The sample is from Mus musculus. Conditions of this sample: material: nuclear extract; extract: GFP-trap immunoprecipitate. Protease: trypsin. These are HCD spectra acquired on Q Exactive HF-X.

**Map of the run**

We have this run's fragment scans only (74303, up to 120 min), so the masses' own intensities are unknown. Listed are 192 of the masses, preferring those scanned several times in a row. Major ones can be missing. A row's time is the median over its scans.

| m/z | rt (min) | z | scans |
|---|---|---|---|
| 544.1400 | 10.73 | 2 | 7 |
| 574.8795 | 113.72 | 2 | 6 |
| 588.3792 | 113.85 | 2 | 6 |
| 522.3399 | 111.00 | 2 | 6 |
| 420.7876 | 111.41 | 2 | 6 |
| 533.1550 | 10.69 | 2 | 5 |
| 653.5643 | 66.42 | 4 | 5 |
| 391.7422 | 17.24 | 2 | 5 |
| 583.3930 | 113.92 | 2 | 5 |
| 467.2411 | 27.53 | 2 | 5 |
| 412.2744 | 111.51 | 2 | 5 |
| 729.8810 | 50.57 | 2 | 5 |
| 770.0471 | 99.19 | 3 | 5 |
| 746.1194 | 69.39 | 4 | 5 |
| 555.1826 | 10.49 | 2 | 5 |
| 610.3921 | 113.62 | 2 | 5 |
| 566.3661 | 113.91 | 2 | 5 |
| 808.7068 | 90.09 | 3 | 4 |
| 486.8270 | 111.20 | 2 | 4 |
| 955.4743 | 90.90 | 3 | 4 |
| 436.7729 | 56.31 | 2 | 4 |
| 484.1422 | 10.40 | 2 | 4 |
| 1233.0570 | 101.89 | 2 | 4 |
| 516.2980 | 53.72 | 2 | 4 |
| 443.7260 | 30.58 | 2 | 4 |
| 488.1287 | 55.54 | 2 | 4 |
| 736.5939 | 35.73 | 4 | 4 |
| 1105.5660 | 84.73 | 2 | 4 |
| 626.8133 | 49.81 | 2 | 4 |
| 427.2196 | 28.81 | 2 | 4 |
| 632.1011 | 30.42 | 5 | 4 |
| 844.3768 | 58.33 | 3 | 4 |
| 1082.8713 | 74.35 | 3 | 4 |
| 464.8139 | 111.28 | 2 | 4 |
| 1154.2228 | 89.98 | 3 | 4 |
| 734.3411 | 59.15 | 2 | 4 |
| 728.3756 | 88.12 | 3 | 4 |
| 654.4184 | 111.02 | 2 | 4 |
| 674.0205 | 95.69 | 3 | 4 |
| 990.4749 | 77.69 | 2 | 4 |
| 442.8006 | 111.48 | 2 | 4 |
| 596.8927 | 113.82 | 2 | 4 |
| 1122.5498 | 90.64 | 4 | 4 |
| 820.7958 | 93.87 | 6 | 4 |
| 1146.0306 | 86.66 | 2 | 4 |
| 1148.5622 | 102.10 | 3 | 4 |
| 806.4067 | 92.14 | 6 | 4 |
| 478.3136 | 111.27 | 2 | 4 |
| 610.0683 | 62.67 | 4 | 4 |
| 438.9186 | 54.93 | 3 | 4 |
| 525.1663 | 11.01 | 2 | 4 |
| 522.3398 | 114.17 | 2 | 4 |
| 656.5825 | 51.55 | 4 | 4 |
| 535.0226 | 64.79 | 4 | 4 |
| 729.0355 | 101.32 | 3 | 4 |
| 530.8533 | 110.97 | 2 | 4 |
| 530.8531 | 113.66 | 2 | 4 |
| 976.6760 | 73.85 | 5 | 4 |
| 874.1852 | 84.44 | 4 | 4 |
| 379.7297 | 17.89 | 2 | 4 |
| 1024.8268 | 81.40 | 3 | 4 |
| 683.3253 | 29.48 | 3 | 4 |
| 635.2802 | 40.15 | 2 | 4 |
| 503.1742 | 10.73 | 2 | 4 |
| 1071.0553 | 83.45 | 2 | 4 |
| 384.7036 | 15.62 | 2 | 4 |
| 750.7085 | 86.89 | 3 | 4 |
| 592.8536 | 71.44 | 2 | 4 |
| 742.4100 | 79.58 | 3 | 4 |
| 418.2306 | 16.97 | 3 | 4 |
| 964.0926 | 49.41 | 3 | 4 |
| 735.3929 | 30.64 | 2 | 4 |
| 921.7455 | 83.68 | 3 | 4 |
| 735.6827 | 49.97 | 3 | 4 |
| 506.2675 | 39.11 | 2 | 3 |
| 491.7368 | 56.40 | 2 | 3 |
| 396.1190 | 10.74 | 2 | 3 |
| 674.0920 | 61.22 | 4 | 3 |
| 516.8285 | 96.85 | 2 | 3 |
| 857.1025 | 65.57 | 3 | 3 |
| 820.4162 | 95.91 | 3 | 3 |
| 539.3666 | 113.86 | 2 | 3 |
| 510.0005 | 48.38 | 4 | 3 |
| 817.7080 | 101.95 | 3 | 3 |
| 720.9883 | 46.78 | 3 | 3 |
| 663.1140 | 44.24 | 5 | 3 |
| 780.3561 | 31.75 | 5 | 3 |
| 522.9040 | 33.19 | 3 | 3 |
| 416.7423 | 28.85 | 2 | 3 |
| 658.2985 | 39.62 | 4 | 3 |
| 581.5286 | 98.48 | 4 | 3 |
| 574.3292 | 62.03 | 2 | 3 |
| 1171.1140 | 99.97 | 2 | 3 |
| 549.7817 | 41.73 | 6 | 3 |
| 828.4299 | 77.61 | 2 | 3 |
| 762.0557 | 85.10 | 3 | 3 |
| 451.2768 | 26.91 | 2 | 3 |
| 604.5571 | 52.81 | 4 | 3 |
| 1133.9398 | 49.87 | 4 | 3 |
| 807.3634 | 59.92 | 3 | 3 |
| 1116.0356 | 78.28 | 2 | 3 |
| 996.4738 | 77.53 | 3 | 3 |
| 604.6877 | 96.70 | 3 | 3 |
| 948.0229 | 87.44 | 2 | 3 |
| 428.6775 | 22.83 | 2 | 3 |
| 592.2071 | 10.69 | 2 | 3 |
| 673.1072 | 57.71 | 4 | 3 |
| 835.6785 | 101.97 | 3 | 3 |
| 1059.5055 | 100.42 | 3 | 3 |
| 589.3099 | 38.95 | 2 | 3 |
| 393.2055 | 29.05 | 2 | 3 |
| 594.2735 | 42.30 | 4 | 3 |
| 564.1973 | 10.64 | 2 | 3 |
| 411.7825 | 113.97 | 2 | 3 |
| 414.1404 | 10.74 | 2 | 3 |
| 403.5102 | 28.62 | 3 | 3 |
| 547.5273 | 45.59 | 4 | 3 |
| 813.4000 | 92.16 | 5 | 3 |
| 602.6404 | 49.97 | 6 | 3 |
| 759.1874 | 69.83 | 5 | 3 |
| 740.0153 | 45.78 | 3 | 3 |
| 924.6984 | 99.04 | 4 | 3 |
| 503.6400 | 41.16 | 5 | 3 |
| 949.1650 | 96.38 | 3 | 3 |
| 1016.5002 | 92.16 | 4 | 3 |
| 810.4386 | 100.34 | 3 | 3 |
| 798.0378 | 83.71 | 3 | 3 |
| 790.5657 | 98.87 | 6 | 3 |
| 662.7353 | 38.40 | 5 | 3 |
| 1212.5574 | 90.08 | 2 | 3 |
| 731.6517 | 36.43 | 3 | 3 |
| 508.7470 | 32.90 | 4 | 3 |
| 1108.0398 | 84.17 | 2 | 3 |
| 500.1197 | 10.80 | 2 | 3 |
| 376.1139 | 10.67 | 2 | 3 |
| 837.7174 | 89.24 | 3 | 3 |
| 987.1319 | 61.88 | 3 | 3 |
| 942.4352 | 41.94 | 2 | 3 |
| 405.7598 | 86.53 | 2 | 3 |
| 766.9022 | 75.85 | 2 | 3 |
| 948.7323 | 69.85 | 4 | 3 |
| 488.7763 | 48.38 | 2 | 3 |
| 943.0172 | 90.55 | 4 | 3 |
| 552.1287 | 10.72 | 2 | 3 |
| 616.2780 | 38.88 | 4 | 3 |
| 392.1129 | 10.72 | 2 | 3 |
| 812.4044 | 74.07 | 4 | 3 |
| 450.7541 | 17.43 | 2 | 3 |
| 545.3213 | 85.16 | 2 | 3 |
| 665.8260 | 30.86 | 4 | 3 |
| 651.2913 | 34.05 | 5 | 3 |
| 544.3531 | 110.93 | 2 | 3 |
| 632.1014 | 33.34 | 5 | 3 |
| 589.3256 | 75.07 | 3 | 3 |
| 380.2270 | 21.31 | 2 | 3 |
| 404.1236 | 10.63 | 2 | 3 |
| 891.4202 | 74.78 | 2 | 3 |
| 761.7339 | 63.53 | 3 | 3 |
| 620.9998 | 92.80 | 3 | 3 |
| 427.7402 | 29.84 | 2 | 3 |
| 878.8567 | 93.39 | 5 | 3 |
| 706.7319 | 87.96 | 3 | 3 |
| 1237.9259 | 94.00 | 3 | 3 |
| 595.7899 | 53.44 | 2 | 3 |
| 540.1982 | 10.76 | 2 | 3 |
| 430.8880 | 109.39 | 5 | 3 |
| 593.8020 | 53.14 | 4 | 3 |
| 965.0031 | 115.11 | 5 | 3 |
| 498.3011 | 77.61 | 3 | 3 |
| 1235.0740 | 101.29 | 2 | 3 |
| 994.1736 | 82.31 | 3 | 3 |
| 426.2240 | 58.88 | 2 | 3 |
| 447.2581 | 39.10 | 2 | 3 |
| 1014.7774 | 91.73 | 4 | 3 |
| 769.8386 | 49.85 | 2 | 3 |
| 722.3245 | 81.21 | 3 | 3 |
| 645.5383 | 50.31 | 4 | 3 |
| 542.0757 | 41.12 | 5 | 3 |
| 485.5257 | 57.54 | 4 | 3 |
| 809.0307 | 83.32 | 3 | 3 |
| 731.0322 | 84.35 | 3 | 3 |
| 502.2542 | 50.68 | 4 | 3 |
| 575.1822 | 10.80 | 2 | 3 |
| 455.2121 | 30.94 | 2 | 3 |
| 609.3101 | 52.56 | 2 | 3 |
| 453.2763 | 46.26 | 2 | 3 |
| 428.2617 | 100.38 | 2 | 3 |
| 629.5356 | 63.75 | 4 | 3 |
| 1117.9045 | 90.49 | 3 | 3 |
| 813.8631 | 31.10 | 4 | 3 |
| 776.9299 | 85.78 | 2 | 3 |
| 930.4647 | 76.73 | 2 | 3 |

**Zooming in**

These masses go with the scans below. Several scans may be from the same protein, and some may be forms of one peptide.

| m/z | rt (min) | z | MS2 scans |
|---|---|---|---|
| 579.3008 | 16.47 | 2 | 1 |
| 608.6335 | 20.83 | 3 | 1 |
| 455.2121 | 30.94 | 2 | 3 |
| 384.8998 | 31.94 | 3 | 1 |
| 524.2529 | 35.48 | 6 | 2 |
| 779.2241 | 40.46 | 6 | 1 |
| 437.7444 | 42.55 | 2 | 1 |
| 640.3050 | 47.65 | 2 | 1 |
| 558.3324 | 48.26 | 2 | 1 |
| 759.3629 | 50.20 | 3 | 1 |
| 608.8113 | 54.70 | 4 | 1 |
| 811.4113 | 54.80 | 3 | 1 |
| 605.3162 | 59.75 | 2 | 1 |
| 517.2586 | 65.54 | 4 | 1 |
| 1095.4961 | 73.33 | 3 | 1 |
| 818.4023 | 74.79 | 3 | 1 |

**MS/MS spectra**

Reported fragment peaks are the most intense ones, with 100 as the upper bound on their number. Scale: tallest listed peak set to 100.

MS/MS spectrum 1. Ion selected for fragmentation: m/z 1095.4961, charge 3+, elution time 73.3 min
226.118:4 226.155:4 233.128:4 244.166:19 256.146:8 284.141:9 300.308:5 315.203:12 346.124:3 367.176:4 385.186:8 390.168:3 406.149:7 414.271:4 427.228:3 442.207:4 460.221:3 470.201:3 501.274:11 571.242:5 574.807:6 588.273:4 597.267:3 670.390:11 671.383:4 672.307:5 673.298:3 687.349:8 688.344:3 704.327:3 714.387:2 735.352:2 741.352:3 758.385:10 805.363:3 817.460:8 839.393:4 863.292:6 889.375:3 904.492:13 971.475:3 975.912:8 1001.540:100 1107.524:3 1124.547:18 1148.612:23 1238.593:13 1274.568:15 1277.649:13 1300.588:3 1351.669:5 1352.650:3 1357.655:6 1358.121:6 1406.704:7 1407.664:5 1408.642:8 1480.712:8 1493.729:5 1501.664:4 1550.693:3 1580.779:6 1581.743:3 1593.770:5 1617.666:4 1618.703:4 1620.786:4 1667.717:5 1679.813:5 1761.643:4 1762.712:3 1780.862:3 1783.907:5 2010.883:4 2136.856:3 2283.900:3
Best hit: DAPWTSNSSEKAPDMSSSEEFPSFGAQVAPK
Reliability: 0.99
Source protein: Vigilin (Hdlbp, Q8VDJ3)
Interpreted peaks:
1001.540 → y10
1148.612 → y11
244.166 → y2
1274.568 → b12
1277.649 → y12
904.492 → y9
315.203 → y3
501.274 → y10 2+
670.390 → y7
284.141 → internal PW
256.146 → internal PW-CO
817.460 → y8
385.186 → internal PWT
1406.704 → y13
1580.779 → y15
574.807 → y11 2+
571.242 → b5
1493.729 → y14
2010.883 → y19
226.155 → y2-H2O
367.176 → internal PWT-H2O
442.207 → a4
414.271 → y4
1617.666 → b15
2283.900 → b21
460.221 → internal PSFGA
346.124 → internal SEE
2136.856 → b20
470.201 → b4
673.298 → internal PWTSNS

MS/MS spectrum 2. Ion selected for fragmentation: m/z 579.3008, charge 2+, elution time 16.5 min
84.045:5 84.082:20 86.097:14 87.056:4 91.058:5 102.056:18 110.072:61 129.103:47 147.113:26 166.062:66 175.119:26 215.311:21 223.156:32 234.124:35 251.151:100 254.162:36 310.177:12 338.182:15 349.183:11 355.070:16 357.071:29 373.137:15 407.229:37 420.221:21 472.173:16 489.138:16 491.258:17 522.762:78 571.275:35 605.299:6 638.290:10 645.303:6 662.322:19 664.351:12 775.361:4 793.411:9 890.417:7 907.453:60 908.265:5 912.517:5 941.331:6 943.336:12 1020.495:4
Best hit: IHNEEKPYK
Reliability: 0.99
Source protein: Zinc finger and SCAN domain-containing protein 26 (Zscan26, Q5RJ54)
Interpreted peaks:
251.151 → b2
522.762 → y8 2+
110.072 → immonium H
907.453 → y7
129.103 → y1-H2O
407.229 → y3
223.156 → a2
147.113 → y1
84.082 → immonium K-NH3
102.056 → immonium E
373.137 → internal NEE
86.097 → immonium L/I
310.177 → y2
793.411 → y6
84.045 → immonium E-H2O
87.056 → immonium N

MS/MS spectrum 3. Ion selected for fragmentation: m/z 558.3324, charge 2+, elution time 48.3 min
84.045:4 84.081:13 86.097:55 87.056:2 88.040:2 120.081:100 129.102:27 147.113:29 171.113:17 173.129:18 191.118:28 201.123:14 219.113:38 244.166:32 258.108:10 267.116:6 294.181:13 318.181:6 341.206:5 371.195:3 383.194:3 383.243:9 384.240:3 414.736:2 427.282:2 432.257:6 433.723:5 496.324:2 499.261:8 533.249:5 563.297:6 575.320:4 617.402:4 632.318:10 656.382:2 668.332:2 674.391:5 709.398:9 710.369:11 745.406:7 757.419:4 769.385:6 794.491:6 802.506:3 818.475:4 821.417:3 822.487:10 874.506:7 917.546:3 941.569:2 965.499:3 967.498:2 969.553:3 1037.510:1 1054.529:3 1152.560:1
Best hit: GGLRDPLIFK
Reliability: 0.99
Source protein: Lysine-specific demethylase 2A (Kdm2a, P59997)
Interpreted peaks:
120.081 → immonium F
86.097 → immonium L/I
147.113 → y1
129.102 → y1-H2O
171.113 → internal GL
84.081 → immonium K-NH3
294.181 → y2
822.487 → b8
709.398 → b7
499.261 → b5
794.491 → a8
617.402 → y5
384.240 → b4
969.553 → b9
88.040 → immonium D
87.056 → a2
Another precursor seems to contribute: TPVRGEEPVFMVTGR (3+), giving y4 432.257, y5 563.297, y6 710.369, b7 769.385

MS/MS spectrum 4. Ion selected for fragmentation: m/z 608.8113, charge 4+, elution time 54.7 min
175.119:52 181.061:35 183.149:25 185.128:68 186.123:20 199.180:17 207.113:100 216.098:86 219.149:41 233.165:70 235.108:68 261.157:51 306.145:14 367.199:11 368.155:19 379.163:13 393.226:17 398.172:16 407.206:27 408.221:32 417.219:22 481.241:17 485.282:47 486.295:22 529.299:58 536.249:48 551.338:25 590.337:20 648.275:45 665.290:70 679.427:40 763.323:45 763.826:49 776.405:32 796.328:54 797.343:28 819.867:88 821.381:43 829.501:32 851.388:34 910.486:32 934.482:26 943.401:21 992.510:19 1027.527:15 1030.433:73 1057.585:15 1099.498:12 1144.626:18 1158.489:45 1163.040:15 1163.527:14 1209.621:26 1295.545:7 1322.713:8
Best hit: SQYAYAAQNLLSHDSHSSVILK
Reliability: 0.60
Source protein: Cyclin-T1 (Ccnt1, Q9QWV9), if the peptide is right
Interpreted peaks:
216.098 → b2
910.486 → y17 2+
1209.621 → y11
1027.527 → y19 2+
379.163 → b3
1322.713 → y12
Another precursor seems to contribute: ALITEHQSFMEEMTR (3+), giving y1 175.119, b2 185.128, y3 407.206, y4 536.249, y5 665.290, y6 796.328, y7 943.401, y8 1030.433, y9 1158.489, y10 1295.545

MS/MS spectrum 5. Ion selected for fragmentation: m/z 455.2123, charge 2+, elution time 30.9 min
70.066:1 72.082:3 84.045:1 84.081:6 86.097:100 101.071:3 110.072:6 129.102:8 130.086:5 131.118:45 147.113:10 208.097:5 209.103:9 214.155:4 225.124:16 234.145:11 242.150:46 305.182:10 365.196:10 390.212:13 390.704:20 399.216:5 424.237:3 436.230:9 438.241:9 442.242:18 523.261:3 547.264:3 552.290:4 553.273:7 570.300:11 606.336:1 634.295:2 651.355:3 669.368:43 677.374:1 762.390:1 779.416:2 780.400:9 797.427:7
Best hit: LEQCMASK
Reliability: 0.60
Other possibilities: LQECMASK (confidence 0.35)
These differ by one swap of neighbours.
Source protein: Exocyst complex component 4 (Exoc4, O35382), if the peptide is right
Interpreted peaks, assuming the first:
86.097 → immonium L/I
225.124 → b2-H2O
234.145 → y2
147.113 → y1
305.182 → y3
436.230 → y4
129.102 → y1-H2O
84.081 → immonium K-NH3
130.086 → y1-NH3
101.071 → immonium Q
84.045 → immonium E-H2O

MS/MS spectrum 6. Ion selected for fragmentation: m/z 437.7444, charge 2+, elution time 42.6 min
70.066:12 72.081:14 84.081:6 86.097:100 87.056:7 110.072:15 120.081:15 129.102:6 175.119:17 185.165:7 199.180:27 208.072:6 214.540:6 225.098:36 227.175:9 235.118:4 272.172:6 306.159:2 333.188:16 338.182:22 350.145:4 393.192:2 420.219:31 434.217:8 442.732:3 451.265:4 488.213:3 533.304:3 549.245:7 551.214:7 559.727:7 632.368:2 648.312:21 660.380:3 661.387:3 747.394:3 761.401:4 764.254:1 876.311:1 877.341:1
Best hit: LLVDQMR
Reliability: 0.99
Source protein: Integrator complex subunit 8 (Ints8, Q80V86)
Interpreted peaks:
86.097 → immonium L/I
199.180 → a2
648.312 → y5
175.119 → y1
72.081 → immonium V
227.175 → b2
434.217 → y3
549.245 → y4
761.401 → y6
306.159 → y2

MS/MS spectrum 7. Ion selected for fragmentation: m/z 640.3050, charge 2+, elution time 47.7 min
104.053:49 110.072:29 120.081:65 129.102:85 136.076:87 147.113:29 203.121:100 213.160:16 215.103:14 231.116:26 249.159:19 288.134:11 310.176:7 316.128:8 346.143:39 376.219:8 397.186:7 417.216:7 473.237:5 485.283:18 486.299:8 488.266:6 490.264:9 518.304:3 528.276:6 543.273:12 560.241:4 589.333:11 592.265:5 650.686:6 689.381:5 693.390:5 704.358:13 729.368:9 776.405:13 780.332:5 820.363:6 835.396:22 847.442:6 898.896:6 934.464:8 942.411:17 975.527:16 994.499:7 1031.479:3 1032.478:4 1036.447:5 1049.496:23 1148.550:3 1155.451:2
Best hit: MVDVMDVNTQK
Reliability: 0.99
Source protein: Lysine-specific demethylase 2A (Kdm2a, P59997)
Interpreted peaks:
203.121 → a2
129.102 → y1-H2O
104.053 → immonium M
346.143 → b3
147.113 → y1
231.116 → b2
1049.496 → y9
835.396 → y7
704.358 → y6
589.333 → y5
490.264 → y4
376.219 → y3
934.464 → y8
473.237 → y4-NH3
1032.478 → y9-NH3
1148.550 → y10
1031.479 → y9-H2O

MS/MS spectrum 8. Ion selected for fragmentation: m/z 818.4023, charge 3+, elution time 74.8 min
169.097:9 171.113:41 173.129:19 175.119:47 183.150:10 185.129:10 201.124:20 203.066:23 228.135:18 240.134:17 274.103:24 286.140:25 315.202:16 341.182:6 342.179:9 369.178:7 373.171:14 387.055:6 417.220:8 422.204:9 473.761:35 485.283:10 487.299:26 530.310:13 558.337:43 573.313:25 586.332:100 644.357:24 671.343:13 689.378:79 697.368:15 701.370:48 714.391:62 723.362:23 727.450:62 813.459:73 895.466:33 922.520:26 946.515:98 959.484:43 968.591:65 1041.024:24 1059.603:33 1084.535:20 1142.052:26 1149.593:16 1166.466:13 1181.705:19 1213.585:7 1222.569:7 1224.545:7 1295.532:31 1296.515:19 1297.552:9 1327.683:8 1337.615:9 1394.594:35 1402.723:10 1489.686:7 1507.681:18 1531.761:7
Best hit: GLDSYEEKEDEVIKEMAAQIR
Reliability: 0.99
Source protein: Centrosomal AT-AC splicing factor (Cenatac, Q4VA36)
Interpreted peaks:
946.515 → y8
689.378 → y6
175.119 → y1
558.337 → y5
959.484 → y16 2+
171.113 → b2
1394.594 → b12
473.761 → y8 2+
1059.603 → y9
1295.532 → b11
1142.052 → y19 2+
487.299 → y4
286.140 → b3
1041.024 → y17 2+
644.357 → y11 2+
723.362 → y18 3+
203.066 → internal DS
1084.535 → y18 2+
1507.681 → b13
373.171 → b4
530.310 → y9 2+
1402.723 → y12
1489.686 → b13-H2O
1531.761 → y13

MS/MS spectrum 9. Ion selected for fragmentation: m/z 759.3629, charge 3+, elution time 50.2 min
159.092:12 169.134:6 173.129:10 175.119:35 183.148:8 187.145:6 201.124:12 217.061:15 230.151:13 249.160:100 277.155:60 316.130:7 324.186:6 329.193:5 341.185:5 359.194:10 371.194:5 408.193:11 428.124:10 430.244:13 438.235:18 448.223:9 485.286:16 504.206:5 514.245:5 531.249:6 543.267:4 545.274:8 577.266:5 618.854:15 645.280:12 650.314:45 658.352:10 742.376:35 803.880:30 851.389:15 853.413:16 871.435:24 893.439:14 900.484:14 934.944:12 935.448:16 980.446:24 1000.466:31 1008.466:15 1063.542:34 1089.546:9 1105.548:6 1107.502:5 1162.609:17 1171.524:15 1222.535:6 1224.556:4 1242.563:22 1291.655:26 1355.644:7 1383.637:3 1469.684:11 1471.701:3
Best hit: YLMYVHNLAYDDKPDYQK
Reliability: 0.99
Source protein: Serine/threonine-protein kinase VRK2 (Vrk2, Q8BN21)
Interpreted peaks:
249.160 → a2
277.155 → b2
650.314 → y5
1000.466 → y16 2+
803.880 → y13 2+
1242.563 → y10
438.235 → y3
853.413 → y14 2+
935.448 → y15 2+ isotope
1008.466 → y8
1171.524 → y9
893.439 → y7
934.944 → y15 2+
1469.684 → y12
408.193 → b3
1355.644 → y11
1105.548 → b9
504.206 → internal PDYQ
577.266 → y9-H2O 2+
341.185 → internal DKP
1224.556 → y10-H2O
1383.637 → b11

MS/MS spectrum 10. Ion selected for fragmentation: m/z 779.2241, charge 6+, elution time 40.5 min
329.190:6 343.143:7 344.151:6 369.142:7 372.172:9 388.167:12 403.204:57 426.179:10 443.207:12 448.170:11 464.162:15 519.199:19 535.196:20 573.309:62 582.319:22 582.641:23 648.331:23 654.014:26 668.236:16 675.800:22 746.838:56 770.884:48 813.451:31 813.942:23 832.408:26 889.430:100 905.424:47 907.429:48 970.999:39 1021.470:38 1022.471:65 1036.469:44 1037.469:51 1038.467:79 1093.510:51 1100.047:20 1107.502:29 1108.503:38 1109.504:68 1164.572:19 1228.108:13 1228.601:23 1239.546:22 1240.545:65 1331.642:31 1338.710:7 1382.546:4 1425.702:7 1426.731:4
Best hit: unidentified
A peptide near this m/z would explain some peaks: MGQMAM[Oxidation]GGAMGINNR (2+), giving y3 403.204, b4 448.170, y5 573.309, y8 832.408, y9 889.430, y10 1036.469, y11 1107.502

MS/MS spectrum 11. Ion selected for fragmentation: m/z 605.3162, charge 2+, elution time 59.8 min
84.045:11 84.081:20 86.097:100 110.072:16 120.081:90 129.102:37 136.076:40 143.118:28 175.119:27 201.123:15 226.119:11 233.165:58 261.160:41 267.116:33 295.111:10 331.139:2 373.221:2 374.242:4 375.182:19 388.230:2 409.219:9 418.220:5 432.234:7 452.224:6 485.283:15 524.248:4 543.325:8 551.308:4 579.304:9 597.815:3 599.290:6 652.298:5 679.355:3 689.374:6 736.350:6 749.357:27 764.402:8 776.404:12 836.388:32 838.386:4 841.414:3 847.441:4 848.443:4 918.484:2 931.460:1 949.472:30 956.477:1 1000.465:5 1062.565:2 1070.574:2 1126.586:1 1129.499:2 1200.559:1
Best hit: FLISPQDYAR
Reliability: 0.99
Source protein: Centrosomal AT-AC splicing factor (Cenatac, Q4VA36)
Interpreted peaks:
86.097 → immonium L/I
120.081 → immonium F
233.165 → a2
261.160 → b2
136.076 → immonium Y
836.388 → y7
949.472 → y8
749.357 → y6
175.119 → y1
375.182 → y6 2+
201.123 → internal IS
226.119 → internal PQ
84.045 → immonium Q-NH3
409.219 → y3
652.298 → y5
374.242 → b3
524.248 → y4
1062.565 → y9
931.460 → y8-H2O
Another precursor seems to contribute: MYITCAEYTHFYGGR (3+), giving b2 295.111, y4 452.224, y5 599.290, y6 736.350, y8 1000.465, y9 1129.499

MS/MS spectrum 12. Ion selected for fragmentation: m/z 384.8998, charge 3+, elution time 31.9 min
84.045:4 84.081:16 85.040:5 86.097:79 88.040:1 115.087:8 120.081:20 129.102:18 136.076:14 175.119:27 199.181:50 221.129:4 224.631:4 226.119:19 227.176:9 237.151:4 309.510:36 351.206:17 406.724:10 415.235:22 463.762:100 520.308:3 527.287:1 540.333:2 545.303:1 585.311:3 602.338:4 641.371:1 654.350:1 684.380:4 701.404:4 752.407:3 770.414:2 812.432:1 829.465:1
Best hit: LLPQVEAARR
Reliability: 0.99
Source protein: Centrosomal AT-AC splicing factor (Cenatac, Q4VA36)
Interpreted peaks:
463.762 → y8 2+
86.097 → immonium L/I
199.181 → a2
309.510 → y8 3+
175.119 → y1
415.235 → y7 2+
226.119 → internal PQ
351.206 → y6 2+
406.724 → y7-NH3 2+
227.176 → b2
684.380 → y6-NH3
701.404 → y6
237.151 → y4 2+
84.045 → immonium E-H2O
602.338 → y5
520.308 → y9 2+
585.311 → y5-NH3
812.432 → y7-NH3
829.465 → y7

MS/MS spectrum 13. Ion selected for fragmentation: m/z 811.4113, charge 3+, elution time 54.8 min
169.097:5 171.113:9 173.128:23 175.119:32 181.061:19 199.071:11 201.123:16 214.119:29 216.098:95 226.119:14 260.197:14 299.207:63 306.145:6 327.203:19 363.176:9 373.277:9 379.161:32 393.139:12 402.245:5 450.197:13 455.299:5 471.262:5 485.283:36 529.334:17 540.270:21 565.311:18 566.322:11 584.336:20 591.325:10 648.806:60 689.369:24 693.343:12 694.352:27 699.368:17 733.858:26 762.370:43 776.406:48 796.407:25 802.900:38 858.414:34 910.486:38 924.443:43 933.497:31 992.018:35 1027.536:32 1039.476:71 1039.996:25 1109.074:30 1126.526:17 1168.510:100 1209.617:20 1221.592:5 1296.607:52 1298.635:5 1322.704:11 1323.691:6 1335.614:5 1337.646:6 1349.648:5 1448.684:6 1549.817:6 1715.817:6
Best hit: SQYAYAAQNLLSHDSHSSVILK
Reliability: 0.90
Source protein: Cyclin-T1 (Ccnt1, Q9QWV9)
Interpreted peaks:
216.098 → b2
910.486 → y17 2+
992.018 → y18 2+
379.161 → b3
1027.536 → y19 2+
1109.074 → y20 2+
1209.617 → y11
260.197 → y2
450.197 → b4
199.071 → b2-NH3
1322.704 → y12
373.277 → y3
306.145 → internal AYA

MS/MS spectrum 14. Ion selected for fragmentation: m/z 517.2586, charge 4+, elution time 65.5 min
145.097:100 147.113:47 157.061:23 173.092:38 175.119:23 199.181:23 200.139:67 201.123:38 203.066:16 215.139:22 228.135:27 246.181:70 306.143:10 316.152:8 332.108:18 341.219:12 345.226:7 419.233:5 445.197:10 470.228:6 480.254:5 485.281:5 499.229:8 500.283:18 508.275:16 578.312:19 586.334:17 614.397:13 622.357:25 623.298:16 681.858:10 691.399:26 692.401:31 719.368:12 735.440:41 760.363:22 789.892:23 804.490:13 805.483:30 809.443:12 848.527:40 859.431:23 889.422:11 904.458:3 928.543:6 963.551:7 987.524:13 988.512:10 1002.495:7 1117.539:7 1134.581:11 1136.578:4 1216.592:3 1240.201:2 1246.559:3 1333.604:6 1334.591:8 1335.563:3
Best hit: TASDLSEDLFKVHDFDVK
Reliability: 0.99
Source protein: RNA polymerase-associated protein RTF1 homolog (Rtf1, A2AQ19)
Interpreted peaks:
145.097 → a2
246.181 → y2
147.113 → y1
173.092 → b2
789.892 → y13 2+
859.431 → y7
760.363 → y6
332.108 → internal SED
623.298 → y5
508.275 → y4
987.524 → y8
681.858 → y11 2+
316.152 → internal SDL
499.229 → internal VHDF
470.228 → b5-H2O
480.254 → internal KVHD

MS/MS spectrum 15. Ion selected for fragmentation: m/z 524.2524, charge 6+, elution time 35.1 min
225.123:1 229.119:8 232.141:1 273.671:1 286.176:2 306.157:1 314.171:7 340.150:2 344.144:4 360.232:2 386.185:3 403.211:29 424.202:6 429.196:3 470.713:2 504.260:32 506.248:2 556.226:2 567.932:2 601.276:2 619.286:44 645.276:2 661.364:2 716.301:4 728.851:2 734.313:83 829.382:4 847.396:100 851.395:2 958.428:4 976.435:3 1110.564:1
Best hit: unidentified
A peptide near this m/z would explain some peaks: AELDDTPMR (2+), giving y2 306.157, b3 314.171, y3 403.211, b4 429.196, y4 504.260, y5 619.286, b6 645.276, y6 734.313, y7 847.396, y8 976.435

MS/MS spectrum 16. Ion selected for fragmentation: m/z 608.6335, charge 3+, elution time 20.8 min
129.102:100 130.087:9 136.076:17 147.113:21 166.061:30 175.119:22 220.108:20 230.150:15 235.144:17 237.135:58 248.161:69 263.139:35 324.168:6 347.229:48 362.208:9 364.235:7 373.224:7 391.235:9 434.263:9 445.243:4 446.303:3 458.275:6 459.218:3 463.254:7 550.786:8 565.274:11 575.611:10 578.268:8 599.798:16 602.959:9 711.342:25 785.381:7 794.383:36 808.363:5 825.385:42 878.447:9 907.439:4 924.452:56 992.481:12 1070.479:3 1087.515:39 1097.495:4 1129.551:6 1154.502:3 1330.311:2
Best hit: VHSAGDKHNSIEDSVTK
Reliability: 0.99
Source protein: Cyclin-T1 (Ccnt1, Q9QWV9)
Interpreted peaks:
129.102 → y1-H2O
248.161 → y2
237.135 → b2
347.229 → y3
794.383 → y15 2+
147.113 → y1
230.150 → y2-H2O
992.481 → y9
565.274 → y10 2+
575.611 → y16 3+
434.263 → y4
878.447 → y8
130.087 → y1-NH3
602.959 → parent-NH3 3+
785.381 → y15-H2O 2+
324.168 → b3
1129.551 → y10

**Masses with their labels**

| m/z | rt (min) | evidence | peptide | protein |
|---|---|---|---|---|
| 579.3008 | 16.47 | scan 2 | IHNEEKPYK | Zscan26 |
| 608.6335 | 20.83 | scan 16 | VHSAGDKHNSIEDSVTK | Ccnt1 |
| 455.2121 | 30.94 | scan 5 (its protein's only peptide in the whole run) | LEQCMASK (uncertain) | Exoc4, if the peptide is right (rests on one peptide) |
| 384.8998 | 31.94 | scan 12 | LLPQVEAARR | Cenatac |
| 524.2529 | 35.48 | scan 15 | unassigned | - |
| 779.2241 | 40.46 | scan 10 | unassigned | - |
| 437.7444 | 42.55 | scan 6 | LLVDQMR | Ints8 |
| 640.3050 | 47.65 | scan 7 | MVDVMDVNTQK | Kdm2a |
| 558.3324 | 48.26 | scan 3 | GGLRDPLIFK | Kdm2a |
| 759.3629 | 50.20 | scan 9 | YLMYVHNLAYDDKPDYQK | Vrk2 |
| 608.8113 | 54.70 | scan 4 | SQYAYAAQNLLSHDSHSSVILK (uncertain) | Ccnt1, if the peptide is right |
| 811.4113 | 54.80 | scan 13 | SQYAYAAQNLLSHDSHSSVILK | Ccnt1 |
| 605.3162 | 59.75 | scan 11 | FLISPQDYAR | Cenatac |
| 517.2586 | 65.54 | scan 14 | TASDLSEDLFKVHDFDVK | Rtf1 |
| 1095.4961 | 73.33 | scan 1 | DAPWTSNSSEKAPDMSSSEEFPSFGAQVAPK | Hdlbp |
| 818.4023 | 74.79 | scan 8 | GLDSYEEKEDEVIKEMAAQIR | Cenatac |

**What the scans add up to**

- Scans 3 and 7: 2 peptides of Lysine-specific demethylase 2A (Kdm2a, P59997). These scans cover residues 70-79 and 107-117 of its 1161 residues.
- Scans 8, 11 and 12: 3 peptides of Centrosomal AT-AC splicing factor (Cenatac, Q4VA36). These scans cover residues 37-46, 119-128 and 136-156 of its 332 residues.
- Scans 13 and 16: 2 peptides of Cyclin-T1 (Ccnt1, Q9QWV9). These scans cover residues 416-437 and 485-501 of its 724 residues. Scan 4 may belong here too.